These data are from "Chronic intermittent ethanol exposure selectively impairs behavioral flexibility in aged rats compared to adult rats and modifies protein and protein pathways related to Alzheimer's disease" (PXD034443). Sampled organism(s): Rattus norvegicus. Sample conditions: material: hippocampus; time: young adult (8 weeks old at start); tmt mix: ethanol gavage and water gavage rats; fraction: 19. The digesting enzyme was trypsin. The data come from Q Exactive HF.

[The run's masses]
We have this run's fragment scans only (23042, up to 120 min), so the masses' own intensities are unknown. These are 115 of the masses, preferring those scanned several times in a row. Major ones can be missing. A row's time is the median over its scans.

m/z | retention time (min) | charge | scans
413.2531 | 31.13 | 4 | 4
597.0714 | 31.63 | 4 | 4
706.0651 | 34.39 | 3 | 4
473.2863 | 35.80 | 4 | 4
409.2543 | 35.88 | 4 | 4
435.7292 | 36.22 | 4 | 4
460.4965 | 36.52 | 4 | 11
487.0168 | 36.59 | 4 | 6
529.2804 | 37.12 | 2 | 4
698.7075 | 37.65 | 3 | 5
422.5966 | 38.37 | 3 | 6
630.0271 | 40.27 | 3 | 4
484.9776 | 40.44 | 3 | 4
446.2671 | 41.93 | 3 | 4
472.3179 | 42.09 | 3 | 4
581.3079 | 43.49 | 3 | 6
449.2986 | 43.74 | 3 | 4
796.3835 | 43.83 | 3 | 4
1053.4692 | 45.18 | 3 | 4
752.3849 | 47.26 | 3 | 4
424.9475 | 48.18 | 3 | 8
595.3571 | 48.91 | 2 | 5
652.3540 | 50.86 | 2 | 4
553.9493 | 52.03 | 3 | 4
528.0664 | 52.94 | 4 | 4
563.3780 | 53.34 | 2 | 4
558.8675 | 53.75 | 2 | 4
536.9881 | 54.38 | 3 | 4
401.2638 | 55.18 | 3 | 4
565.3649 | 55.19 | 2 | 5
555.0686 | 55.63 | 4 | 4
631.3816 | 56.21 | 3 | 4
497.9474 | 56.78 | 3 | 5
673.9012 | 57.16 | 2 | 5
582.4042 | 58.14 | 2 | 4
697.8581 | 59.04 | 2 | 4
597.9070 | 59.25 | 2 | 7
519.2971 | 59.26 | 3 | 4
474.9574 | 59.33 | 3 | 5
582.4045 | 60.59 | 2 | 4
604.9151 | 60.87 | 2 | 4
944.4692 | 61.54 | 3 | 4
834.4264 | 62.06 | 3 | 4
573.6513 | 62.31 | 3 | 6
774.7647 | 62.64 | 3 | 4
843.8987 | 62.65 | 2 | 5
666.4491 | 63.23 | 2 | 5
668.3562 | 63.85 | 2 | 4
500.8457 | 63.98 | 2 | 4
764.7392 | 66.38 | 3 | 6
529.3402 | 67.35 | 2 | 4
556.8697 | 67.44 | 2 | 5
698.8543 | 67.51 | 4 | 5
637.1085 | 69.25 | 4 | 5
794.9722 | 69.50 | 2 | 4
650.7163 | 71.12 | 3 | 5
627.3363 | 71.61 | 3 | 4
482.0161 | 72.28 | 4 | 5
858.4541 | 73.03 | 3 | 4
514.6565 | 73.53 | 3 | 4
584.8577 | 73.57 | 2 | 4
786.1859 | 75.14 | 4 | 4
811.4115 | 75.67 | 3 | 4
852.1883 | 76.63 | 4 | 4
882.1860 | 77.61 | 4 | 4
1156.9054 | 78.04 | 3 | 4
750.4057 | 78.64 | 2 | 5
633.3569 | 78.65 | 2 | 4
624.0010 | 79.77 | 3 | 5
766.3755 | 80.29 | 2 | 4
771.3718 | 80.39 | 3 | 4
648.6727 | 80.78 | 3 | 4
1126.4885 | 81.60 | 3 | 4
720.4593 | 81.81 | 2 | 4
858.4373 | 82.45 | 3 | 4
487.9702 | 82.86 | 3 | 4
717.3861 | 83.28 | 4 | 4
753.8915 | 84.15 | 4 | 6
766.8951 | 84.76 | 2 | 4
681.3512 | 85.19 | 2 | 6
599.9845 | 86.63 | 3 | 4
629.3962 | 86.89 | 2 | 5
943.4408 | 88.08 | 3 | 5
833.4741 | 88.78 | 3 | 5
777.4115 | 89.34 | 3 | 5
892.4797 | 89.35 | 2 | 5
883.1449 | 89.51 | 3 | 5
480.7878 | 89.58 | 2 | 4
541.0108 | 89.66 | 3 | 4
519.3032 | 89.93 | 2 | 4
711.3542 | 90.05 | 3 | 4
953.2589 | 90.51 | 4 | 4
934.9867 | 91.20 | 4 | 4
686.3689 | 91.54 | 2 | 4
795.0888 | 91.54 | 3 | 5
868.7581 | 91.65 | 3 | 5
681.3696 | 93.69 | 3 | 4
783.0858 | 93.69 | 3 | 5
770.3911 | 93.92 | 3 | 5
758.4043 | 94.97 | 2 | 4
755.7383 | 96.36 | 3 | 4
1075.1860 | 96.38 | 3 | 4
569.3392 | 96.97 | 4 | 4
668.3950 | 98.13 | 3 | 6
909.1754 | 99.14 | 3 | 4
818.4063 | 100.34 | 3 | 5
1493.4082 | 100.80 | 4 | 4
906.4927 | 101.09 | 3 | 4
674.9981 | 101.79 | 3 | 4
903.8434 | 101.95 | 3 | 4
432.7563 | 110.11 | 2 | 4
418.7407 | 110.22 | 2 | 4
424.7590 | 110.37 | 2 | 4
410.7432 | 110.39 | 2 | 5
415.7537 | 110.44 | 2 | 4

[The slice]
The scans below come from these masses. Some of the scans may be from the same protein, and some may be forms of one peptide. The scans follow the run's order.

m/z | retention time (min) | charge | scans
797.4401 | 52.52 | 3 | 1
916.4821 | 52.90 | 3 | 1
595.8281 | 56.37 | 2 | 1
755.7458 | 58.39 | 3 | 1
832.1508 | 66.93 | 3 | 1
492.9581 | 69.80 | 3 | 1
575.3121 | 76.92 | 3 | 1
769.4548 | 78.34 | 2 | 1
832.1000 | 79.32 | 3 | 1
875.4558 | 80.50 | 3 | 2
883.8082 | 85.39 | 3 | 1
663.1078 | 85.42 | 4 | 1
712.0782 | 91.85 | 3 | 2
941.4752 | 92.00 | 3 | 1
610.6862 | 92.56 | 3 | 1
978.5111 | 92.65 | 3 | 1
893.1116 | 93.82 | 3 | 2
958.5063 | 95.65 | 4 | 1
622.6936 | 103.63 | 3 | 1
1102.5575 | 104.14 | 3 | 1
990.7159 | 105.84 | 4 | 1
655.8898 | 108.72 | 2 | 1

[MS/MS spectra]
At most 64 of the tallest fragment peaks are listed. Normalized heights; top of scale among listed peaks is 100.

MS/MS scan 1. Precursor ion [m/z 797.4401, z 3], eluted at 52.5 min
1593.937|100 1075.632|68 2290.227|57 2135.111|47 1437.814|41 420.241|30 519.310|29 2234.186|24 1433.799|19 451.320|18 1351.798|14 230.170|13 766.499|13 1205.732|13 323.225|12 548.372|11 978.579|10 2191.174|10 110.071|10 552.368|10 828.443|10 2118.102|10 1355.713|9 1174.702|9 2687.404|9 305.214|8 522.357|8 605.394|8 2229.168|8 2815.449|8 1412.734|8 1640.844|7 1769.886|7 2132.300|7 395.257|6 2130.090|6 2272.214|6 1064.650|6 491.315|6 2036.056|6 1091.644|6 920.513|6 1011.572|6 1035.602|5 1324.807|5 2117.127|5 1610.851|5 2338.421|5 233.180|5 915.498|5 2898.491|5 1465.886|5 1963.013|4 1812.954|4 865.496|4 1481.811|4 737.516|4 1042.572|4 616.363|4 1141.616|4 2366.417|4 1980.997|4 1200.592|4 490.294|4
Fragment ions: y1 +K(tmtpro) at 451.320 | y2 +A at 522.357 | y5 +DEV at 865.496 | y6 +I at 978.579 | y7 +G at 1035.602 | b1 +(tmtpro)-K(tmtpro) at 737.516 | b4 +C(cam)DE at 1141.616 | b6 +VD at 1355.713 | b7 +G at 1412.734 | b9 +ID at 1640.844 | b10 +E at 1769.886 | tag ion at 305.214
Proposed peptide: (tmtpro)-K(tmtpro)C(cam)DEVDGIDEVAK(tmtpro) [highly likely]
From: Poly [ADP-ribose] polymerase 1 (Parp1, P27008)
Another precursor seems to contribute: (tmtpro)-DVPPDTITK(tmtpro), 2+, precursor 797.47. Ions: b2 at 519.310 | y2 at 552.368 | b3 at 616.363 | y4 at 766.499 | b5 at 828.443 | b7 at 1042.572 | y7 at 1075.632 | y8 at 1174.702

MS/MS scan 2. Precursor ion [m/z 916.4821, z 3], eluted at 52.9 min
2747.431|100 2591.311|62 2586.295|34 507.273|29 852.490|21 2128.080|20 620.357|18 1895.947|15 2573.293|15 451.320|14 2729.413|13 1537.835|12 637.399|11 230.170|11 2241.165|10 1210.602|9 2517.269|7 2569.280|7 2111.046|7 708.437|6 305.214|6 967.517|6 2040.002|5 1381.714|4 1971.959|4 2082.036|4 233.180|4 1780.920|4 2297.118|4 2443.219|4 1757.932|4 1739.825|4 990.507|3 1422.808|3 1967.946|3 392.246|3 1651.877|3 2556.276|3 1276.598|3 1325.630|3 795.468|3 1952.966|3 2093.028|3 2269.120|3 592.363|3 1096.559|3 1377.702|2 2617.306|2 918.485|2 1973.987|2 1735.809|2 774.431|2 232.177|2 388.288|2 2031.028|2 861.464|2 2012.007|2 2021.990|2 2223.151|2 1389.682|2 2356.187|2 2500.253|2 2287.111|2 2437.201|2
Fragment ions: y1 +K(tmtpro) at 451.320 | y2 +W at 637.399 | y3 +A at 708.437 | y4 +S at 795.468 | y5 +G at 852.490 | y6 +D at 967.517 | y7 +E at 1096.559 | y8 +N at 1210.602 | y9 +D at 1325.630 | y10 +K(tmtpro) at 1757.932 | y13 +GSE at 2031.028 | y14 +P at 2128.080 | y15 +L at 2241.165 | y16 +D at 2356.187 | b1 +(tmtpro)-S at 392.246 | b2 +D at 507.273 | b3 +L at 620.357 | b5 +PG at 774.431 | b6 +S at 861.464 | b7 +E at 990.507 | b8 +K(tmtpro) at 1422.808 | b9 +D at 1537.835 | b10 +N at 1651.877 | b11 +E at 1780.920 | b12 +D at 1895.947 | b13 +G at 1952.966 | b14 +S at 2040.002 | b15 +A at 2111.046 | b16 +W at 2297.118 | y15-H2O at 2223.151 | b14-H2O at 2021.990 | b15-H2O at 2093.028 | a3 at 592.363 | a14 at 2012.007 | a16 at 2269.120 | p at 2747.431 | internal PGSEK(tmtpro)D at 918.485 | tag ion at 305.214
Proposed peptide: (tmtpro)-SDLPGSEK(tmtpro)DNEDGSAWK(tmtpro) [almost certain]
From: Na(+)/H(+) exchange regulatory cofactor NHE-RF (Nherf2, A0A8I5ZPM4)

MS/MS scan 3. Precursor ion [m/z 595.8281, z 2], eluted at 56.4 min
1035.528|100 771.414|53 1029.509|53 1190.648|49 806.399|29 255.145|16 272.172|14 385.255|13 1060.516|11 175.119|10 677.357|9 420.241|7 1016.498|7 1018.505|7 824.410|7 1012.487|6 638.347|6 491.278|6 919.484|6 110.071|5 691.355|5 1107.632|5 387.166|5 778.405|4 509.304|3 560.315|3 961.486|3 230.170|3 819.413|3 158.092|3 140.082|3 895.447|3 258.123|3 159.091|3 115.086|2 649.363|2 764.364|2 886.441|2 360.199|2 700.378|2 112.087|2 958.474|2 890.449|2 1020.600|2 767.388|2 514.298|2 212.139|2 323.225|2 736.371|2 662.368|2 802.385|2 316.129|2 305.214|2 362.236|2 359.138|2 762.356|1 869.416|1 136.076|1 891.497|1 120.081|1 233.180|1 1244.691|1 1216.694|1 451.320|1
Fragment ions: y1 +R at 175.119 | y2 +P at 272.172 | y3 +I at 385.255 | y4 +E at 514.298 | y5 +W at 700.378 | y6 +A at 771.414 | b1 +(tmtpro)-D at 420.241 | b2 +A at 491.278 | b3 +W at 677.357 | b4 +E at 806.399 | b5 +I at 919.484 | y1-NH3 at 158.092 | y2-NH3 at 255.145 | a3 at 649.363 | a4 at 778.405 | p at 1190.648 | internal AWE at 387.166 | immonium R-NH3 at 112.087 | immonium W at 159.091 | tag ion at 305.214
Proposed peptide: (tmtpro)-DAWEIPR [almost certain]
From: Tyrosine-protein kinase Lyn (Lyn, Q07014) (or a close relative)

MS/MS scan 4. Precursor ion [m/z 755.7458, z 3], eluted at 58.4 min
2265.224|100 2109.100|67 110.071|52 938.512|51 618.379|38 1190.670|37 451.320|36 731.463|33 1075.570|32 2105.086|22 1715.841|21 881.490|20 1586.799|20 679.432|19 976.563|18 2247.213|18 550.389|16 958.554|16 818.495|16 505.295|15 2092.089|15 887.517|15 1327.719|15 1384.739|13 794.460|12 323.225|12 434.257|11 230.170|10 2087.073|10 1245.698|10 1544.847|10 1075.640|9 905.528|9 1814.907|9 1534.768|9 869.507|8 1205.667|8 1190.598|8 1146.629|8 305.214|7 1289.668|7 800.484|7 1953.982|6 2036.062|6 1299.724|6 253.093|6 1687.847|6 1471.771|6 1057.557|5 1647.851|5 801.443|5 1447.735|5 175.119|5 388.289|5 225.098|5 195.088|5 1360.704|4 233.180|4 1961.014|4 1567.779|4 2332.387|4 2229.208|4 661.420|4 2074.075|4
Fragment ions: y1 +K(tmtpro) at 451.320 | y2 +V at 550.389 | y3 +E at 679.432 | y4 +D at 794.460 | y5 +S at 881.490 | y6 +G at 938.512 | y7 +H at 1075.570 | y8 +D at 1190.598 | y9 +V at 1289.668 | y10 +A at 1360.704 | y11 +S at 1447.735 | y12 +S at 1534.768 | y13 +L at 1647.851 | b1 +(tmtpro)-E at 434.257 | b2 +A at 505.295 | b3 +L at 618.379 | b4 +L at 731.463 | b5 +S at 818.495 | b6 +S at 905.528 | b7 +A at 976.563 | b8 +V at 1075.640 | b9 +D at 1190.670 | b10 +H at 1327.719 | b11 +G at 1384.739 | b12 +S at 1471.771 | b13 +D at 1586.799 | b14 +E at 1715.841 | b15 +V at 1814.907 | y3-H2O at 661.420 | y7-H2O at 1057.557 | b5-H2O at 800.484 | b6-H2O at 887.517 | b7-H2O at 958.554 | a10 at 1299.724 | a14 at 1687.847 | p at 2265.224 | internal HG at 195.088 | internal DH-CO at 225.098 | internal DH at 253.093 | immonium H at 110.071 | tag ion at 305.214
Proposed peptide: (tmtpro)-EALLSSAVDHGSDEVK(tmtpro) [almost certain]
From: T-complex protein 1 subunit beta (Cct2, Q5XIM9)

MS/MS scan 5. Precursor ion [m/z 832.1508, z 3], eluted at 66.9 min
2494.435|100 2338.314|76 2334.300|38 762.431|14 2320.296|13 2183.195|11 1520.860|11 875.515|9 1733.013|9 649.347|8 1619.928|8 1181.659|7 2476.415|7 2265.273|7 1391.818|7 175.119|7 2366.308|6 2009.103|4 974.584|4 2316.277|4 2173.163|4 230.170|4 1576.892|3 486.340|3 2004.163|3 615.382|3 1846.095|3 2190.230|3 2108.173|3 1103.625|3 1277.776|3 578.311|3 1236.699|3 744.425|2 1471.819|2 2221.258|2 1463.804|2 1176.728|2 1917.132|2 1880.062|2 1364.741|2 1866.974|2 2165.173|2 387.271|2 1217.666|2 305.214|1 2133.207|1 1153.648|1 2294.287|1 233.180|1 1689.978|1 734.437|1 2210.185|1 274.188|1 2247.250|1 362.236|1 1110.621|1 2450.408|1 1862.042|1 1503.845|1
Fragment ions: y1 +R at 175.119 | y2 +V at 274.188 | y3 +I at 387.271 | y4 +V at 486.340 | y5 +E at 615.382 | y6 +E at 744.425 | y7 +K(tmtpro) at 1176.728 | y8 +T at 1277.776 | y9 +N at 1391.818 | y10 +E at 1520.860 | y11 +V at 1619.928 | y12 +L at 1733.013 | y13 +I at 1846.095 | y14 +A at 1917.132 | y15 +S at 2004.163 | y16 +E at 2133.207 | b1 +(tmtpro)-G at 362.236 | b3 +ES at 578.311 | b4 +A at 649.347 | b5 +I at 762.431 | b6 +L at 875.515 | b7 +V at 974.584 | b8 +E at 1103.625 | b9 +N at 1217.666 | b12 +TK(tmtpro)E at 1880.062 | b13 +E at 2009.103 | b14 +V at 2108.173 | b15 +I at 2221.258 | y10-NH3 at 1503.845 | b12-H2O at 1862.042 | a5 at 734.437 | p at 2494.435 | tag ion at 305.214
Proposed peptide: (tmtpro)-GESAILVENTK(tmtpro)EEVIVR [almost certain]
From: Reticulon-4 (Rtn4, Q9JK11)

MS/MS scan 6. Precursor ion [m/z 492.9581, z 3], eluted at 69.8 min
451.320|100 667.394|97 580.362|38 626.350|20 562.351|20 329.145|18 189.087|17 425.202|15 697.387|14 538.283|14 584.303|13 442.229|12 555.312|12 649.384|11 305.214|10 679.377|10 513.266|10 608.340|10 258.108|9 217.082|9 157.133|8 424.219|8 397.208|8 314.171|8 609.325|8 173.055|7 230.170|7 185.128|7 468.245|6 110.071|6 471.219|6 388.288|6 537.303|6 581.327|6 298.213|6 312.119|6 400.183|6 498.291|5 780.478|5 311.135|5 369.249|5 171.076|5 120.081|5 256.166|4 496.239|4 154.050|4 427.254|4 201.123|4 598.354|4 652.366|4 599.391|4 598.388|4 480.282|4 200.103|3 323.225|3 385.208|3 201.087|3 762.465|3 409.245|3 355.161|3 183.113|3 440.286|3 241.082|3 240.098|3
Fragment ions: y1 +K(tmtpro) at 451.320 | y2 +E at 580.362 | y3 +S at 667.394 | y4 +I at 780.478 | b2 +QE at 258.108 | b3 +A at 329.145 | b4 +L at 442.229 | b5 +L at 555.312 | b6 +A at 626.350 | b7 +A at 697.387 | y2-H2O at 562.351 | y3-H2O at 649.384 | y4-H2O at 762.465 | b2-H2O at 240.098 | b2-NH3 at 241.082 | b3-H2O at 311.135 | b3-NH3 at 312.119 | b4-H2O at 424.219 | b4-NH3 at 425.202 | b5-H2O at 537.303 | b5-NH3 at 538.283 | b6-H2O at 608.340 | b6-NH3 at 609.325 | b7-H2O at 679.377 | a6 at 598.354 | internal AL-CO at 157.133 | internal IS-H2O at 183.113 | internal AL at 185.128 | internal SE-CO at 189.087 | internal EA at 201.087 | internal IS at 201.123 | internal SE at 217.082 | internal LAA at 256.166 | internal ALL at 298.213 | internal EAL at 314.171 | internal ALLA at 369.249 | internal EALL at 427.254 | tag ion at 305.214
Proposed peptide: QEALLAAISEK(tmtpro) [almost certain]
From: ELKS/Rab6-interacting/CAST family member 1 (Erc1, Q811U3) (or a close relative)

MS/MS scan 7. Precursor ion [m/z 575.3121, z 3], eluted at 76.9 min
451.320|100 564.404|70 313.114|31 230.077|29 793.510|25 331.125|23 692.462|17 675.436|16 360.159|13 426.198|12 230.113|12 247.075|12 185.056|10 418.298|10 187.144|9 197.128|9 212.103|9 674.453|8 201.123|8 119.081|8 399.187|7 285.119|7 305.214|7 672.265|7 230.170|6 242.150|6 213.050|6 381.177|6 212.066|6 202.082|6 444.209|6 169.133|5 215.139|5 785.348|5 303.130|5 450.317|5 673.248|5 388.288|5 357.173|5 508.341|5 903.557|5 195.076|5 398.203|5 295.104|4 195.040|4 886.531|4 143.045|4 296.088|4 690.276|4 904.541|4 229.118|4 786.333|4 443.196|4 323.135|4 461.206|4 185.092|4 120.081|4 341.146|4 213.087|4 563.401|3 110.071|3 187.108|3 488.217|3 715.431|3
Fragment ions: y1 +K(tmtpro) at 451.320 | y2 +L at 564.404 | y3 +Q at 692.462 | y4 +T at 793.510 | b2 +DN at 230.077 | b3 +T at 331.125 | b4 +I at 444.209 | b6 +MD at 690.276 | y3-H2O at 674.453 | y3-NH3 at 675.436 | y5-H2O at 903.557 | y5-NH3 at 904.541 | b2-H2O at 212.066 | b2-NH3 at 213.050 | b3-H2O at 313.114 | b4-H2O at 426.198 | b6-H2O at 672.265 | b6-NH3 at 673.248 | b7-H2O at 785.348 | b7-NH3 at 786.333 | a2 at 202.082 | a3 at 303.130 | internal TI-CO at 187.144 | internal TI-H2O at 197.128 | internal DL-CO at 201.123 | internal QT-H2O at 212.103 | internal TI at 215.139 | internal DL at 229.118 | internal QT at 230.113 | internal LQ at 242.150 | internal MD at 247.075 | internal IMD at 360.159 | internal TIMD at 461.206 | internal MDLQ at 488.217 | tag ion at 305.214
Proposed peptide: DNTIMDLQTQLK(tmtpro) [almost certain]
From: ELKS/Rab6-interacting/CAST family member 1 (Erc1, Q811U3)

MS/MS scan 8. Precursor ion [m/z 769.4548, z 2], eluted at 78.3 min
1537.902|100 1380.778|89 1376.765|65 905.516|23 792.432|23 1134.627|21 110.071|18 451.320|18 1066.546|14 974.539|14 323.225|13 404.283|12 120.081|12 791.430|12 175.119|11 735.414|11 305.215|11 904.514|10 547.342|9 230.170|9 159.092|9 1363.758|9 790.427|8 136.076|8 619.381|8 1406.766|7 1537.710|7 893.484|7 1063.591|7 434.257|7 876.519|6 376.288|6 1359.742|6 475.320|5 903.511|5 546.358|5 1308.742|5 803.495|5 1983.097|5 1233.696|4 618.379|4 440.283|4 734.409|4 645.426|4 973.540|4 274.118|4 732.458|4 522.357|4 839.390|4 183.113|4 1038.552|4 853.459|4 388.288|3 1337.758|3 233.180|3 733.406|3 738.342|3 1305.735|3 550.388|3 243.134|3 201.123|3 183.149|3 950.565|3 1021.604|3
Fragment ions: y1 +R at 175.119 | y6 at 735.414 | y8 +SA at 893.484 | y10 +AV at 1063.591 | y11 +A at 1134.627 | b1 +(tmtpro)-V at 404.283 | b2 +A at 475.320 | b3 +A at 546.358 | b4 +V at 645.426 | b5 +S at 732.458 | b6 +A at 803.495 | b7 +F at 950.565 | b8 +A at 1021.604 | y9-H2O at 974.539 | a1 at 376.288 | p at 1537.902 | immonium F at 120.081 | tag ion at 305.215
Proposed peptide: (tmtpro)-VAAVSAFAQTLR [almost certain]
From: Transcription factor RFX3 (Rfx3, A0A8I6AF97)

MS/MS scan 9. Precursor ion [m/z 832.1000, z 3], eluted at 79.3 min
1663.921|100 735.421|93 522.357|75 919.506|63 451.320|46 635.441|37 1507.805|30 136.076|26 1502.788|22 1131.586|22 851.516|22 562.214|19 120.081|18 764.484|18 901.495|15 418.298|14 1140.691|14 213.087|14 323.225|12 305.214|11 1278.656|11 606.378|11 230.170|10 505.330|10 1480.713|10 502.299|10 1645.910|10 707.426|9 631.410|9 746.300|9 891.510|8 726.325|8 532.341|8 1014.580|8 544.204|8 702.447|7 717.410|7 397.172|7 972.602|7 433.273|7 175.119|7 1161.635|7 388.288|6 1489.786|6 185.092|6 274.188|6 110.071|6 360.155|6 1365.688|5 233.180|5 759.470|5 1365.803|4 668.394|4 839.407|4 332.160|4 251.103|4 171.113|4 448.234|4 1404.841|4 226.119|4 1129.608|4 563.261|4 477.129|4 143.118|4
Fragment ions: y1 +K(tmtpro) at 451.320 | y2 +A at 522.357 | y3 +I at 635.441 | y4 +E at 764.484 | y5 +S at 851.516 | y6 +Y at 1014.580 | y7 +N(deam) at 1129.608 | b1 +(tmtpro)-L at 418.298 | b2 +S at 505.330 | b3 +T at 606.378 | b4 +E at 735.421 | b6 +PS at 919.506 | b8 +PD at 1131.586 | b9 +F at 1278.656 | b10 +S at 1365.688 | b11 +N(deam) at 1480.713 | b4-H2O at 717.410 | b6-H2O at 901.495 | a4 at 707.426 | a6 at 891.510 | internal PS at 185.092 | internal PD at 213.087 | internal YS at 251.103 | internal PDF at 360.155 | internal PSPD at 397.172 | internal PDFSN(deam) at 562.214 | immonium F at 120.081 | immonium Y at 136.076 | tag ion at 305.214
Proposed peptide: (tmtpro)-LSTEPSPDFSN(deam)YSEIAK(tmtpro) [almost certain]
From: Reticulon-4 (Rtn4, Q9JK11)

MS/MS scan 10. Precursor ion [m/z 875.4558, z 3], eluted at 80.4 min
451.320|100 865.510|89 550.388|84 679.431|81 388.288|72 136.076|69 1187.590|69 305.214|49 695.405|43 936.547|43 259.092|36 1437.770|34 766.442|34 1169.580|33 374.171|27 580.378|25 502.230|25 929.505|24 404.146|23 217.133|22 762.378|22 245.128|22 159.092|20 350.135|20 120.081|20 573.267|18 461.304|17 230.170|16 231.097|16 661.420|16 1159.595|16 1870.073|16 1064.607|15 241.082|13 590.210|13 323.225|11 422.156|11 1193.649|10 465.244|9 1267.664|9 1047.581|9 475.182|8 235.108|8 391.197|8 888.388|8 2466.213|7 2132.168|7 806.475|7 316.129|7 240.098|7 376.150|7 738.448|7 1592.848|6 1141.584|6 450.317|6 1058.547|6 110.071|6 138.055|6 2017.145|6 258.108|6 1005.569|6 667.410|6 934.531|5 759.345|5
Fragment ions: y1 +K(tmtpro) at 451.320 | y2 +V at 550.388 | y3 +E at 679.431 | y4 +W at 865.510 | y5 +A at 936.547 | y6 +Q at 1064.607 | y7 +E at 1193.649 | y9 +PF at 1437.770 | y10 +K(tmtpro) at 1870.073 | y11 +F at 2017.145 | y12 +D at 2132.168 | b2 +EE at 259.092 | b3 +Y at 422.156 | b7 at 1187.590 | y3-H2O at 661.420 | y6-NH3 at 1047.581 | b2-H2O at 241.082 | b3-H2O at 404.146 | b4-H2O at 475.182 | b5-H2O at 590.210 | b7-H2O at 1169.580 | a2 at 231.097 | a7 at 1159.595 | internal PF-CO at 217.133 | internal YA at 235.108 | internal EQ-H2O at 240.098 | internal PF at 245.128 | internal EQ at 258.108 | internal WE at 316.129 | internal YAD at 350.135 | internal PFE at 374.171 | internal PFEQ at 502.230 | internal PFEQA at 573.267 | internal FK(tmtpro) at 580.378 | internal DFK(tmtpro) at 695.405 | internal PFEQAW at 759.345 | internal ADFK(tmtpro) at 766.442 | internal K(tmtpro)PFE at 806.475 | immonium F at 120.081 | immonium Y at 136.076 | immonium W at 159.092 | tag ion at 305.214
Proposed peptide: EEYADFK(tmtpro)PFEQAWEVK(tmtpro) [almost certain]
From: Reticulon-4 (Rtn4, Q9JK11)

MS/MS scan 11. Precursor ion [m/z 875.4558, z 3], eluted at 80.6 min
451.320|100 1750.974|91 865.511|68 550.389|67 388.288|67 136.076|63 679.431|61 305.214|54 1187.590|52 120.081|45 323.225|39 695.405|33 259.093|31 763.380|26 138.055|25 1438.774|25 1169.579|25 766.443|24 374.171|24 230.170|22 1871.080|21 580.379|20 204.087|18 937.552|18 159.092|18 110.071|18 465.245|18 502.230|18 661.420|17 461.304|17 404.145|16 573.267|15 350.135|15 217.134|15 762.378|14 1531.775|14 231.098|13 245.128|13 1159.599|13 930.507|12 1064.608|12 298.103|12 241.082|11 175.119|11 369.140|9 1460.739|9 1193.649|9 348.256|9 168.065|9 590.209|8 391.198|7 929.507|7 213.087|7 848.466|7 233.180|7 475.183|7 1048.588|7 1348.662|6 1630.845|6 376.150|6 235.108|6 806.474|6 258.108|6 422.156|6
Same precursor as scan 10 and at about the same time. Recurring here: that scan's b3, b7, y1, y2, y3, y4, y6 and y7.
Fragment ions: y1 +K(tmtpro) at 451.320 | y2 +V at 550.389 | y3 +E at 679.431 | y4 +W at 865.511 | y6 +QA at 1064.608 | y7 +E at 1193.649 | b2 +EE at 259.093 | b3 +Y at 422.156 | b7 at 1187.590 | y3-H2O at 661.420 | b2-H2O at 241.082 | b3-H2O at 404.145 | b4-H2O at 475.183 | b5-H2O at 590.209 | b7-H2O at 1169.579 | a2 at 231.098 | a7 at 1159.599 | internal PF-CO at 217.134 | internal YA at 235.108 | internal PF at 245.128 | internal EQ at 258.108 | internal YAD at 350.135 | internal PFE at 374.171 | internal PFEQ at 502.230 | internal PFEQA at 573.267 | internal FK(tmtpro) at 580.379 | internal DFK(tmtpro) at 695.405 | internal ADFK(tmtpro) at 766.443 | internal K(tmtpro)PFE at 806.474 | immonium F at 120.081 | immonium Y at 136.076 | immonium W at 159.092 | tag ion at 305.214
Proposed peptide: EEYADFK(tmtpro)PFEQAWEVK(tmtpro) [almost certain]
From: Reticulon-4 (Rtn4, Q9JK11)

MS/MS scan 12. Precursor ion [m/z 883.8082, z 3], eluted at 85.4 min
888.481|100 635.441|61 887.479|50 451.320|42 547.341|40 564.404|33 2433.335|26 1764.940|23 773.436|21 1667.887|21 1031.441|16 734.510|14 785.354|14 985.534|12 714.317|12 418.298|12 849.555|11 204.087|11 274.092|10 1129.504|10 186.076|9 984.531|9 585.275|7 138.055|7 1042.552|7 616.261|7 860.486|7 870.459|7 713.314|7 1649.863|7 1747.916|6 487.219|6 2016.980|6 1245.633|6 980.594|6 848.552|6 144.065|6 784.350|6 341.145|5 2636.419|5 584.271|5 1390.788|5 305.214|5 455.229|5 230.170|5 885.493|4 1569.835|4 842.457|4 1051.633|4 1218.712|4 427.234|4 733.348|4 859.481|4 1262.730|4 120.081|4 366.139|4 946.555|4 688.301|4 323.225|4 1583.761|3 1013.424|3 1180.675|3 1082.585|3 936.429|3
Fragment ions: y1 +K(tmtpro) at 451.320 | y2 +L at 564.404 | y3 +A at 635.441 | y4 +V at 734.510 | y5 +N at 848.552 | b1 +(tmtpro)-L at 418.298 | b2 +E at 547.341 | b4 +PE at 773.436 | b5 +N at 887.479 | b6 +P at 984.531 | b5-NH3 at 870.459 | a5 at 859.481 | internal PEN at 341.145 | internal PPPY at 455.229 | internal PPYE at 487.219 | internal PPPYE at 584.271 | internal PPYEE at 616.261 | internal PPPYEE at 713.314 | tag ion at 305.214
Proposed peptide: (tmtpro)-LEPENPPPYEEAMNVALK(tmtpro) [almost certain]
From: Reticulon-4 (Rtn4, Q9JK11)

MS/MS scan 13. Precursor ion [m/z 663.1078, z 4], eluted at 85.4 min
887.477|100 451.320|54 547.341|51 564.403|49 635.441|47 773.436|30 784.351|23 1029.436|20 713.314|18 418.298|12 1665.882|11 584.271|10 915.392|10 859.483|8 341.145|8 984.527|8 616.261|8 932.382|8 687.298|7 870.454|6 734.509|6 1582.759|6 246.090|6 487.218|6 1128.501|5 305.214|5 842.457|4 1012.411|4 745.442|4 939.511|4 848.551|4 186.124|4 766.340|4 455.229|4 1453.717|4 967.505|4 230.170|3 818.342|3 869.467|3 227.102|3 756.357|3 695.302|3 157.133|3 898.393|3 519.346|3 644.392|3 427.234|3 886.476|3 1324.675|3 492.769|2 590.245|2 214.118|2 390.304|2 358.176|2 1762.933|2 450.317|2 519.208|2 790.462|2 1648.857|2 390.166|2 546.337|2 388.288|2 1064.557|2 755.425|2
Same neutral mass as scan 12, in a different charge state and at about the same time. Shared peaks include that scan's b4, b5, b6, y1, y2, y3, y4 and y5.
Fragment ions: y1 +K(tmtpro) at 451.320 | y2 +L at 564.403 | y3 +A at 635.441 | y4 +V at 734.509 | y5 +N at 848.551 | y12 at 1665.882 | y13 +P at 1762.933 | b1 +(tmtpro)-L at 418.298 | b2 +E at 547.341 | b3 +P at 644.392 | b4 +E at 773.436 | b5 +N at 887.477 | b6 +P at 984.527 | y12-NH3 at 1648.857 | b4-H2O at 755.425 | b5-H2O at 869.467 | b5-NH3 at 870.454 | b6-NH3 at 967.505 | b7-NH3 at 1064.557 | b9-NH3 at 1324.675 | b10-NH3 at 1453.717 | b11-NH3 at 1582.759 | a1 at 390.304 | a2 at 519.346 | a4 at 745.442 | a5 at 859.483 | internal NV-CO at 186.124 | internal NV at 214.118 | internal EP at 227.102 | internal MN at 246.090 | internal PEN at 341.145 | internal PPY at 358.176 | internal PYE at 390.166 | internal PPPY at 455.229 | internal PPYE at 487.218 | internal PYEE at 519.208 | internal PPPYE at 584.271 | internal PYEEA at 590.245 | internal PPYEE at 616.261 | internal PPYEEA at 687.298 | internal PPPYEE at 713.314 | tag ion at 305.214
Proposed peptide: (tmtpro)-LEPENPPPYEEAMNVALK(tmtpro) [almost certain]
From: Reticulon-4 (Rtn4, Q9JK11)

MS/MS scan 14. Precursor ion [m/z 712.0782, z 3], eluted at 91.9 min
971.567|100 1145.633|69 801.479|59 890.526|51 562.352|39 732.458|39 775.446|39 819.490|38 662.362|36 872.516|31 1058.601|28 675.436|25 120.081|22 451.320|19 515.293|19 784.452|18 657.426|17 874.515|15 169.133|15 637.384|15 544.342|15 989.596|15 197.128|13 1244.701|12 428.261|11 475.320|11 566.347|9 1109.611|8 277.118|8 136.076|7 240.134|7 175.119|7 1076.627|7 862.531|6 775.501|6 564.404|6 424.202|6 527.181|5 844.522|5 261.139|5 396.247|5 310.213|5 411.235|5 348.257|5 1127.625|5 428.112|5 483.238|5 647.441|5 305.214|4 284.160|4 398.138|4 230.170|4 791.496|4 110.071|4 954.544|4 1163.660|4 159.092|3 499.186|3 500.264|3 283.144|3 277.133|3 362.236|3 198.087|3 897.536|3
Fragment ions: y1 +R at 175.119 | y4 +PVG at 428.261 | y5 +S at 515.293 | y6 +F at 662.362 | y7 +L at 775.446 | y8 +V at 874.515 | y9 +P at 971.567 | y10 +S at 1058.601 | y11 +S at 1145.633 | y12 +V at 1244.701 | b1 +(tmtpro)-G at 362.236 | b2 +L at 475.320 | b3 +S at 562.352 | b4 +L at 675.436 | b5 +G at 732.458 | b6 +S at 819.490 | b7 +A at 890.526 | b8 +V at 989.596 | b9 +S at 1076.627 | b10 +S at 1163.660 | y4-NH3 at 411.235 | y9-NH3 at 954.544 | y11-H2O at 1127.625 | b3-H2O at 544.342 | b4-H2O at 657.426 | b6-H2O at 801.479 | b7-H2O at 872.516 | a4 at 647.441 | a6 at 791.496 | a7 at 862.531 | internal PV-CO at 169.133 | internal PV at 197.128 | internal SPV at 284.160 | internal PVL at 310.213 | immonium F at 120.081 | tag ion at 305.214
Proposed peptide: (tmtpro)-GLSLGSAVSSPVLFSPVGR [almost certain]
From: Nuclear pore complex protein Nup133 (Nup133, D3Z8B2)

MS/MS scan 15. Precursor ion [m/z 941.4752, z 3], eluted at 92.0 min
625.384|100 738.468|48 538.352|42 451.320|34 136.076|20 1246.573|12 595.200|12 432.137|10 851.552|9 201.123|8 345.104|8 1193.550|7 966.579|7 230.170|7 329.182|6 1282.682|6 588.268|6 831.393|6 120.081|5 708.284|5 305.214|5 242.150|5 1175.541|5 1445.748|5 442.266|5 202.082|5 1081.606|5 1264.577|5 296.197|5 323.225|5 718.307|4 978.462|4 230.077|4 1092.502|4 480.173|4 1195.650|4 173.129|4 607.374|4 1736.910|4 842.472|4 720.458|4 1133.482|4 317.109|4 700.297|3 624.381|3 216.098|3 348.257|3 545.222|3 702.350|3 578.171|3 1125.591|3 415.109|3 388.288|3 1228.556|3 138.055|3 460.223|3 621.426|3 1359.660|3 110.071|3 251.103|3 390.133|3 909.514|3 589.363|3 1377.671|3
Fragment ions: y1 +K(tmtpro) at 451.320 | y2 +S at 538.352 | y3 +S at 625.384 | y4 +L at 738.468 | y5 +L at 851.552 | y6 +D at 966.579 | y7 +D at 1081.606 | y8 +N at 1195.650 | y9 +S at 1282.682 | y10 +Y at 1445.748 | b2 +IS at 201.123 | b4 +LQ at 442.266 | b6 +ME at 702.350 | b7 +E at 831.393 | b8 +F at 978.462 | b9 +N at 1092.502 | b10 +T at 1193.550 | b11 +A at 1264.577 | b12 +I at 1377.671 | y3-H2O at 607.374 | y4-H2O at 720.458 | b3-H2O at 296.197 | b10-H2O at 1175.541 | b11-H2O at 1246.573 | b12-H2O at 1359.660 | a2 at 173.129 | internal SN at 202.082 | internal NT at 216.098 | internal ND at 230.077 | internal LQ at 242.150 | internal YS at 251.103 | internal SND at 317.109 | internal SLQ at 329.182 | internal NDD at 345.104 | internal MEE at 390.133 | internal SNDD at 432.137 | internal SLQM at 460.223 | internal YSND at 480.173 | immonium F at 120.081 | immonium Y at 136.076 | tag ion at 305.214
Proposed peptide: ISLQMEEFNTAIYSNDDLLSSK(tmtpro) [almost certain]
From: Reticulon-4 (Rtn4, Q9JK11)

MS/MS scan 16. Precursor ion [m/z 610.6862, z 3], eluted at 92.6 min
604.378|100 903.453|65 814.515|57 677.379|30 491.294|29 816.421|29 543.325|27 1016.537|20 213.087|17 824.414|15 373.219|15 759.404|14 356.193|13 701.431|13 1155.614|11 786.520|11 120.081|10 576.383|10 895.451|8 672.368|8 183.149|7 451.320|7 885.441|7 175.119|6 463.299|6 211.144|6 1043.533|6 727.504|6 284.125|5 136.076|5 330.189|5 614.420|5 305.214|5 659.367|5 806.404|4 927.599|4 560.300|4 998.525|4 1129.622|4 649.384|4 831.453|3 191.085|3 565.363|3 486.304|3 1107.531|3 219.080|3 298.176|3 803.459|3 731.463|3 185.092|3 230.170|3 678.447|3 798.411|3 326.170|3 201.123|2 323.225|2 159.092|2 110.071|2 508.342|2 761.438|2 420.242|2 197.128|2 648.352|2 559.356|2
Fragment ions: y1 +R at 175.119 | y3 +PT at 373.219 | y4 +L at 486.304 | y5 +G at 543.325 | y6 +E at 672.368 | y7 +S at 759.404 | y8 +G at 816.421 | y9 +S at 903.453 | y10 +I at 1016.537 | y11 +L at 1129.622 | b1 +(tmtpro)-W at 491.294 | b2 +L at 604.378 | b3 +P at 701.431 | b4 +L at 814.515 | b5 +I at 927.599 | y3-NH3 at 356.193 | y8-H2O at 798.411 | y9-H2O at 885.441 | y10-H2O at 998.525 | a1 at 463.299 | a2 at 576.383 | a4 at 786.520 | internal LP-CO at 183.149 | internal IS at 201.123 | internal LP at 211.144 | immonium W at 159.092 | tag ion at 305.214
Proposed peptide: (tmtpro)-WLPLISGSEGLPTR [almost certain]
From: Cytosolic endo-beta-N-acetylglucosaminidase (Engase, A6HL61)

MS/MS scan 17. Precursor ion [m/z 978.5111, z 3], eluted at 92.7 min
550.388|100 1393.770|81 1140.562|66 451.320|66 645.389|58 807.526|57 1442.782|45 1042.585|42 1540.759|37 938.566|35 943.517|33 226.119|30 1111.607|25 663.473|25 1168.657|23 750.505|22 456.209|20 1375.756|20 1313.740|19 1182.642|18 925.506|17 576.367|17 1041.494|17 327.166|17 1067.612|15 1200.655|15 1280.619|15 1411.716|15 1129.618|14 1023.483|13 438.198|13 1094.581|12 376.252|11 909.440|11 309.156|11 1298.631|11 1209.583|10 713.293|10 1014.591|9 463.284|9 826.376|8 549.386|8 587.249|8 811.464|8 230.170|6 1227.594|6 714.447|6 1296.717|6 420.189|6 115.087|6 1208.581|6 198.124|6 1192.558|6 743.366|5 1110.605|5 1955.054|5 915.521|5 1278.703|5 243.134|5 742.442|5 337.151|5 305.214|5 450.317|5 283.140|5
Fragment ions: y1 +K(tmtpro) at 451.320 | y2 +V at 550.388 | y3 +I at 663.473 | y4 +S at 750.505 | y5 +G at 807.526 | y6 +M at 938.566 | y7 +E at 1067.612 | y8 +T at 1168.657 | y9 +Q at 1296.717 | y10 +P at 1393.770 | b1 +(tmtpro)-A at 376.252 | b2 +S at 463.284 | b3 +I at 576.367 | b4 +S(ph) at 743.366 | b7 +PSN at 1041.494 | b8 +V at 1140.562 | b9 +S at 1227.594 | b10 +A at 1298.631 | b11 +L at 1411.716 | b12 +E at 1540.759 | y9-H2O at 1278.703 | y10-H2O at 1375.756 | b4-H3PO4 at 645.389 | b5-H3PO4 at 742.442 | b6-H2O at 909.440 | b7-H3PO4 at 943.517 | b7-H2O at 1023.483 | b8-H3PO4 at 1042.585 | b9-H3PO4 at 1129.618 | b9-H2O at 1209.583 | b10-H3PO4 at 1200.655 | b10-H2O at 1280.619 | b11-H3PO4 at 1313.740 | b12-H3PO4 at 1442.782 | internal PQ-CO at 198.124 | internal PQ at 226.119 | internal LE at 243.134 | internal PQT-H2O at 309.156 | internal PQT at 327.166 | internal EPQT at 456.209 | internal PQTEM at 587.249 | tag ion at 305.214
Proposed peptide: (tmtpro)-ASIS(ph)PSNVSALEPQTEMGSIVK(tmtpro) [almost certain]
From: Reticulon-4 (Rtn4, Q9JK11)

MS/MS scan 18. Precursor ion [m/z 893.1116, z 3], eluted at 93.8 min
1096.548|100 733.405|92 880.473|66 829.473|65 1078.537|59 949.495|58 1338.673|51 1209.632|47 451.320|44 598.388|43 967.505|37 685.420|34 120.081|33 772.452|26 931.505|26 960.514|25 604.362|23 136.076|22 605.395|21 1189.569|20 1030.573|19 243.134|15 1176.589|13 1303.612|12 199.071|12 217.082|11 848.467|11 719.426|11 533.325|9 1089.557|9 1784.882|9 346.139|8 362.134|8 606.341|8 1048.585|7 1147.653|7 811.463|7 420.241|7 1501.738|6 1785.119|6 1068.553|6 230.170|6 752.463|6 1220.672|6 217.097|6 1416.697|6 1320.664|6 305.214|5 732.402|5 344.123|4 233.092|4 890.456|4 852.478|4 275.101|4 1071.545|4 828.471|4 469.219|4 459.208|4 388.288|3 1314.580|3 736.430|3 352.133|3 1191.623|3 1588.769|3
Fragment ions: y1 +K(tmtpro) at 451.320 | y2 +F at 598.388 | y3 +S at 685.420 | y4 +S at 772.452 | y5 +G at 829.473 | y6 +M at 960.514 | y7 +E at 1089.557 | y8 +S at 1176.589 | b1 +(tmtpro)-D at 420.241 | b2 +L at 533.325 | b3 +A at 604.362 | b4 +E at 733.405 | b5 +F at 880.473 | b6 +S at 967.505 | b7 +E at 1096.548 | b8 +L at 1209.632 | b9 +E at 1338.673 | b10 +Y at 1501.738 | b11 +S at 1588.769 | y5-H2O at 811.463 | y7-H2O at 1071.545 | b6-H2O at 949.495 | b7-H2O at 1078.537 | b8-H2O at 1191.623 | b9-H2O at 1320.664 | a5 at 852.478 | a7 at 1068.553 | internal SE-H2O at 199.071 | internal SE at 217.082 | internal EL at 243.134 | internal SELE at 459.208 | immonium F at 120.081 | immonium Y at 136.076 | tag ion at 305.214
Proposed peptide: (tmtpro)-DLAEFSELEYSEMGSSFK(tmtpro) [almost certain]
From: Reticulon-4 (Rtn4, Q9JK11)
Another precursor seems to contribute: (tmtpro)-SDVLETVVLINPSDEAVSTEVR, 3+, precursor 892.81. Ions: b3 at 606.341 | b4 at 719.426 | b5 at 848.467 | y8 at 890.456 | b7 at 1048.585 | b8 at 1147.653 | y11 at 1189.569 | y12 at 1303.612 | y13 at 1416.697

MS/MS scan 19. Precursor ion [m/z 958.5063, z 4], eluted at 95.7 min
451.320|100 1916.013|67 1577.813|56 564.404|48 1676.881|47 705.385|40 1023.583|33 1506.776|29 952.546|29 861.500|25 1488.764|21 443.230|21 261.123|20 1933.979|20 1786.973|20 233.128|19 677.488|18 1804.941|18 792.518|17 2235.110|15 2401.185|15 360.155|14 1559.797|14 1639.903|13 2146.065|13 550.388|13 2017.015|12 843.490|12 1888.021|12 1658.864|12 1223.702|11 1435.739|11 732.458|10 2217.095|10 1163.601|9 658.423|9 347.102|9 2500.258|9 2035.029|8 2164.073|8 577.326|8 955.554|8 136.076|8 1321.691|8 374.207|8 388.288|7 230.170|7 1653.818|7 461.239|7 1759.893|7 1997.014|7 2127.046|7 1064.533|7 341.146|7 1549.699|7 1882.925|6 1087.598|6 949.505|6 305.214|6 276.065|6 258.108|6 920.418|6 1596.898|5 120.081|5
Fragment ions: y1 +K(tmtpro) at 451.320 | y2 +I at 564.404 | y3 +L at 677.488 | y4 +D at 792.518 | y5 +C(cam) at 952.546 | y6 +A at 1023.583 | y8 +SI at 1223.702 | y11 +PYI at 1596.898 | b4 at 732.458 | b5 +E at 861.500 | b7 +PE at 1087.598 | b9 +SF at 1321.691 | b10 +N at 1435.739 | b11 +A at 1506.776 | b12 +A at 1577.813 | b13 +V at 1676.881 | b14 +Q at 1804.941 | b15 +E at 1933.979 | b16 +T at 2035.029 | b17 +E at 2164.073 | b18 +A at 2235.110 | b5-H2O at 843.490 | b11-H2O at 1488.764 | b12-H2O at 1559.797 | b13-H2O at 1658.864 | b16-H2O at 2017.015 | b17-H2O at 2146.065 | b18-H2O at 2217.095 | p²⁺ at 1916.013 | internal PY-CO at 233.128 | internal QE at 258.108 | internal PY at 261.123 | internal C(cam)D at 276.065 | internal AC(cam)D at 347.102 | internal PYI at 374.207 | internal PYIS at 461.239 | immonium F at 120.081 | immonium Y at 136.076 | tag ion at 305.214
Proposed peptide: EGIK(tmtpro)EPESFNAAVQETEAPYISIAC(cam)DLIK(tmtpro) [almost certain]
From: Reticulon-4 (Rtn4, Q9JK11)

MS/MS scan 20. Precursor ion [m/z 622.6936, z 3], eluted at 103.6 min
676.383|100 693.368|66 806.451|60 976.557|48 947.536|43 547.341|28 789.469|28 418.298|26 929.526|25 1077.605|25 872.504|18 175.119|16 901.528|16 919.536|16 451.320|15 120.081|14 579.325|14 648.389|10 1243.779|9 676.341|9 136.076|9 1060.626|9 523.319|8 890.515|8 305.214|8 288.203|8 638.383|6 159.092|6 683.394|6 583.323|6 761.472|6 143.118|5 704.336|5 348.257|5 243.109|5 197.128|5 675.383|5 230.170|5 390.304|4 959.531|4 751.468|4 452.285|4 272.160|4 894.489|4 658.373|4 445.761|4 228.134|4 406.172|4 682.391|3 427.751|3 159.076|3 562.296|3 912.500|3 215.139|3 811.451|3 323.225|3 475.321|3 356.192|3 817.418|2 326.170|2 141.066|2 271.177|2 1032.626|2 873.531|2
Fragment ions: y1 +R at 175.119 | y2 +L at 288.203 | y4 +QY at 579.325 | y5 +N at 693.368 | y6 +L at 806.451 | y7 +L at 919.536 | y8 +G at 976.557 | y9 +T at 1077.605 | b1 +(tmtpro)-I at 418.298 | b2 +E at 547.341 | b3 +E at 676.383 | b4 +L at 789.469 | b5 +T at 890.515 | b6 +G at 947.536 | b7 +L at 1060.626 | y2-NH3 at 271.177 | y4-NH3 at 562.296 | y5-NH3 at 676.341 | y8-NH3 at 959.531 | b3-H2O at 658.373 | b5-H2O at 872.504 | b6-H2O at 929.526 | a1 at 390.304 | a3 at 648.389 | a4 at 761.472 | a7 at 1032.626 | internal TG-H2O at 141.066 | internal TG at 159.076 | internal LT-H2O at 197.128 | internal LT at 215.139 | internal LN at 228.134 | internal NQ at 243.109 | internal LTG at 272.160 | internal LNQ at 356.192 | internal NQY at 406.172 | immonium Y at 136.076 | tag ion at 305.214
Proposed peptide: (tmtpro)-IEELTGLLNQYLR [almost certain]
From: PPFIA binding protein 2 (Ppfibp2, A0A8I5ZVX1)

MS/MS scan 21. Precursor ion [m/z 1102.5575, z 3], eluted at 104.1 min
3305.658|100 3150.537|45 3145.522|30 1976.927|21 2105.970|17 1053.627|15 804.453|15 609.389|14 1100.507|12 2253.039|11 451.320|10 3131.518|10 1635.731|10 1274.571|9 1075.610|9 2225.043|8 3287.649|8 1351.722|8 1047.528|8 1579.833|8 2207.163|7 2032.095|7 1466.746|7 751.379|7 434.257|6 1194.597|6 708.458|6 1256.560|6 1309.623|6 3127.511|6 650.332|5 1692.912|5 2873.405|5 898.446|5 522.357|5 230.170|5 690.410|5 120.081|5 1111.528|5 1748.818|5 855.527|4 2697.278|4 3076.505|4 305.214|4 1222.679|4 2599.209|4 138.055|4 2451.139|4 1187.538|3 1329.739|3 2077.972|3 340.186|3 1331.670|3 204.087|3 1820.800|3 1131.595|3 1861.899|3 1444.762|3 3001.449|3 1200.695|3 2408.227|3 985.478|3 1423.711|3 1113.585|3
Fragment ions: y1 +K(tmtpro) at 451.320 | y2 +A at 522.357 | y3 +S at 609.389 | y4 +V at 708.458 | y5 +F at 855.527 | y7 +PT at 1053.627 | y8 +F at 1200.695 | y9 +E at 1329.739 | y10 +D at 1444.762 | y15 at 2032.095 | y19 at 2408.227 | b1 +(tmtpro)-E at 434.257 | b3 +SE at 650.332 | b4 +T at 751.379 | b5 +F at 898.446 | b6 +S at 985.478 | b7 +D at 1100.507 | b8 +S at 1187.538 | b9 +S at 1274.571 | b12 +PIE(na) at 1635.731 | b13 +I at 1748.818 | b14 +I at 1861.899 | b15 +D at 1976.927 | b16 +E at 2105.970 | b17 +F at 2253.039 | b19 +PT at 2451.139 | b21 +FV at 2697.278 | b9-H2O at 1256.560 | a16 at 2077.972 | a17 at 2225.043 | p at 3305.658 | immonium F at 120.081 | tag ion at 305.214
Proposed peptide: (tmtpro)-ESETFSDSSPIEIIDEFPTFVSAK(tmtpro) and a sodium ion in place of a proton (+21.982 Da), position not fixed by the fragments [highly likely]
From: Reticulon-4 (Rtn4, Q9JK11)

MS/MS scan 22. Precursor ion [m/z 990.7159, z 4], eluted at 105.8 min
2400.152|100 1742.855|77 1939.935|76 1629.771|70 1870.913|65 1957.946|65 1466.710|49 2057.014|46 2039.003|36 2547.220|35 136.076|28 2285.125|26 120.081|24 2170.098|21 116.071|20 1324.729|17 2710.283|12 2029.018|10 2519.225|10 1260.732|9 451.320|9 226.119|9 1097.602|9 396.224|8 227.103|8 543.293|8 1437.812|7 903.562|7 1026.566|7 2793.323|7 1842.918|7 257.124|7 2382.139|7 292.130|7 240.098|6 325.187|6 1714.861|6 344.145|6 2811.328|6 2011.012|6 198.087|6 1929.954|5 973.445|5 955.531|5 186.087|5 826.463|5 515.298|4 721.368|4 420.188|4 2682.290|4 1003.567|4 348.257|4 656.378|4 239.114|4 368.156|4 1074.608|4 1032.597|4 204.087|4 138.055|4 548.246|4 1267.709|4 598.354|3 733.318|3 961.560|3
Fragment ions: y1 +P at 116.071 | b4 at 721.368 | b10 at 1466.710 | b11 +Y at 1629.771 | b12 +L at 1742.855 | b13 +Q at 1870.913 | b14 +S at 1957.946 | b15 +V at 2057.014 | b16 +L at 2170.098 | b17 +D at 2285.125 | b18 +D at 2400.152 | b19 +F at 2547.220 | b20 +Y at 2710.283 | b21 +T at 2811.328 | y2-H2O at 226.119 | y2-NH3 at 227.103 | b14-H2O at 1939.935 | b15-H2O at 2039.003 | b18-H2O at 2382.139 | b21-H2O at 2793.323 | a12 at 1714.861 | a13 at 1842.918 | a14 at 1929.954 | a15 at 2029.018 | a19 at 2519.225 | a20 at 2682.290 | internal GQ at 186.087 | internal QQ at 257.124 | internal QY at 292.130 | internal LDD at 344.145 | internal QYQ at 420.188 | internal QYQQ at 548.246 | immonium F at 120.081 | immonium Y at 136.076
Proposed peptide: (tmtpro)-ESAEERPTFDYLQSVLDDFYTATEGQYQQQP [highly likely]
From: Tyrosine-protein kinase Lyn (Lyn, Q07014)

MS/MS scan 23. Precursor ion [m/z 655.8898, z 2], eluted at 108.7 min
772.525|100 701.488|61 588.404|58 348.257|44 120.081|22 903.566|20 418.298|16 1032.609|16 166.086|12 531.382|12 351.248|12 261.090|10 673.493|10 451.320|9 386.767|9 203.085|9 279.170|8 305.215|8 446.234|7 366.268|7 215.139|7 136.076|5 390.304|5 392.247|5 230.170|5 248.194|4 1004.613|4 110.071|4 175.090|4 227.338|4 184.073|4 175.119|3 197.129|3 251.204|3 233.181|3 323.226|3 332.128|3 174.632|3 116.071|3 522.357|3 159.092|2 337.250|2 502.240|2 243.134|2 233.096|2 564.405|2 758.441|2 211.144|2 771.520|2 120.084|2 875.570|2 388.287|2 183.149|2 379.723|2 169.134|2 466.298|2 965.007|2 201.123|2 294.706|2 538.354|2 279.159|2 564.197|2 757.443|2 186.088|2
Fragment ions: no assignments
Proposed peptide: no reliable match

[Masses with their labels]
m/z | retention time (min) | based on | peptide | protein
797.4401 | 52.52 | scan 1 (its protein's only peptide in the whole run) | (tmtpro)-K(tmtpro)C(cam)DEVDGIDEVAK(tmtpro) | Parp1 (rests on one peptide)
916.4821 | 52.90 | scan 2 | (tmtpro)-SDLPGSEK(tmtpro)DNEDGSAWK(tmtpro) | Nherf2
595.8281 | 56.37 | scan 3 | (tmtpro)-DAWEIPR | Lyn (or a close relative)
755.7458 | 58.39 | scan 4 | (tmtpro)-EALLSSAVDHGSDEVK(tmtpro) | Cct2
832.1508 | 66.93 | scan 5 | (tmtpro)-GESAILVENTK(tmtpro)EEVIVR | Rtn4
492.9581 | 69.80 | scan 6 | QEALLAAISEK(tmtpro) | Erc1 (or a close relative)
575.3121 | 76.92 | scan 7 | DNTIMDLQTQLK(tmtpro) | Erc1
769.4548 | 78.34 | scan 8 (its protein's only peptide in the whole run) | (tmtpro)-VAAVSAFAQTLR | Rfx3 (rests on one peptide)
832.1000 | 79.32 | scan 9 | (tmtpro)-LSTEPSPDFSN(deam)YSEIAK(tmtpro) | Rtn4
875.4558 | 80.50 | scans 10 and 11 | EEYADFK(tmtpro)PFEQAWEVK(tmtpro) | Rtn4
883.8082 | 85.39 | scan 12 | (tmtpro)-LEPENPPPYEEAMNVALK(tmtpro) | Rtn4
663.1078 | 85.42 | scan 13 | (tmtpro)-LEPENPPPYEEAMNVALK(tmtpro) | Rtn4
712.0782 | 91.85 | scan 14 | (tmtpro)-GLSLGSAVSSPVLFSPVGR | Nup133
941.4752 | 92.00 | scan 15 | ISLQMEEFNTAIYSNDDLLSSK(tmtpro) | Rtn4
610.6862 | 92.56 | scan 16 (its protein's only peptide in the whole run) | (tmtpro)-WLPLISGSEGLPTR | Engase (rests on one peptide)
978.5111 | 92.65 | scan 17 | (tmtpro)-ASIS(ph)PSNVSALEPQTEMGSIVK(tmtpro) | Rtn4
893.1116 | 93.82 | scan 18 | (tmtpro)-DLAEFSELEYSEMGSSFK(tmtpro) | Rtn4
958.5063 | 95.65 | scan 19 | EGIK(tmtpro)EPESFNAAVQETEAPYISIAC(cam)DLIK(tmtpro) | Rtn4
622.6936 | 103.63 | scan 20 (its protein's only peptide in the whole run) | (tmtpro)-IEELTGLLNQYLR | Ppfibp2 (rests on one peptide)
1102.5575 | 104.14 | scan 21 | (tmtpro)-ESETFSDSSPIEIIDEFPTFVSAK(tmtpro) and a sodium ion in place of a proton (+21.982 Da), position not fixed by the fragments | Rtn4
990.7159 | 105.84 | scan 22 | (tmtpro)-ESAEERPTFDYLQSVLDDFYTATEGQYQQQP | Lyn
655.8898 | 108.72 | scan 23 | no label | -

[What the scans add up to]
- Scans 3 and 22: 2 peptides of Tyrosine-protein kinase Lyn (Lyn, Q07014). These scans cover residues 238-244 and 482-512 of its 512 residues. 1 of the peptides could also come from a close relative.
- Scans 5, 9, 10, 11, 12, 13, 15, 17, 18, 19 and 21: 9 peptides of Reticulon-4 (Rtn4, Q9JK11). These scans cover residues 276-293, 298-314, 364-379, 629-646, 652-680, 684-700, 802-823, 829-852 and 919-940 of its 1163 residues.
- Scans 6 and 7: 2 peptides of ELKS/Rab6-interacting/CAST family member 1 (Erc1, Q811U3). These scans cover residues 148-159 and 860-870 of its 948 residues. 1 of the peptides could also come from a close relative.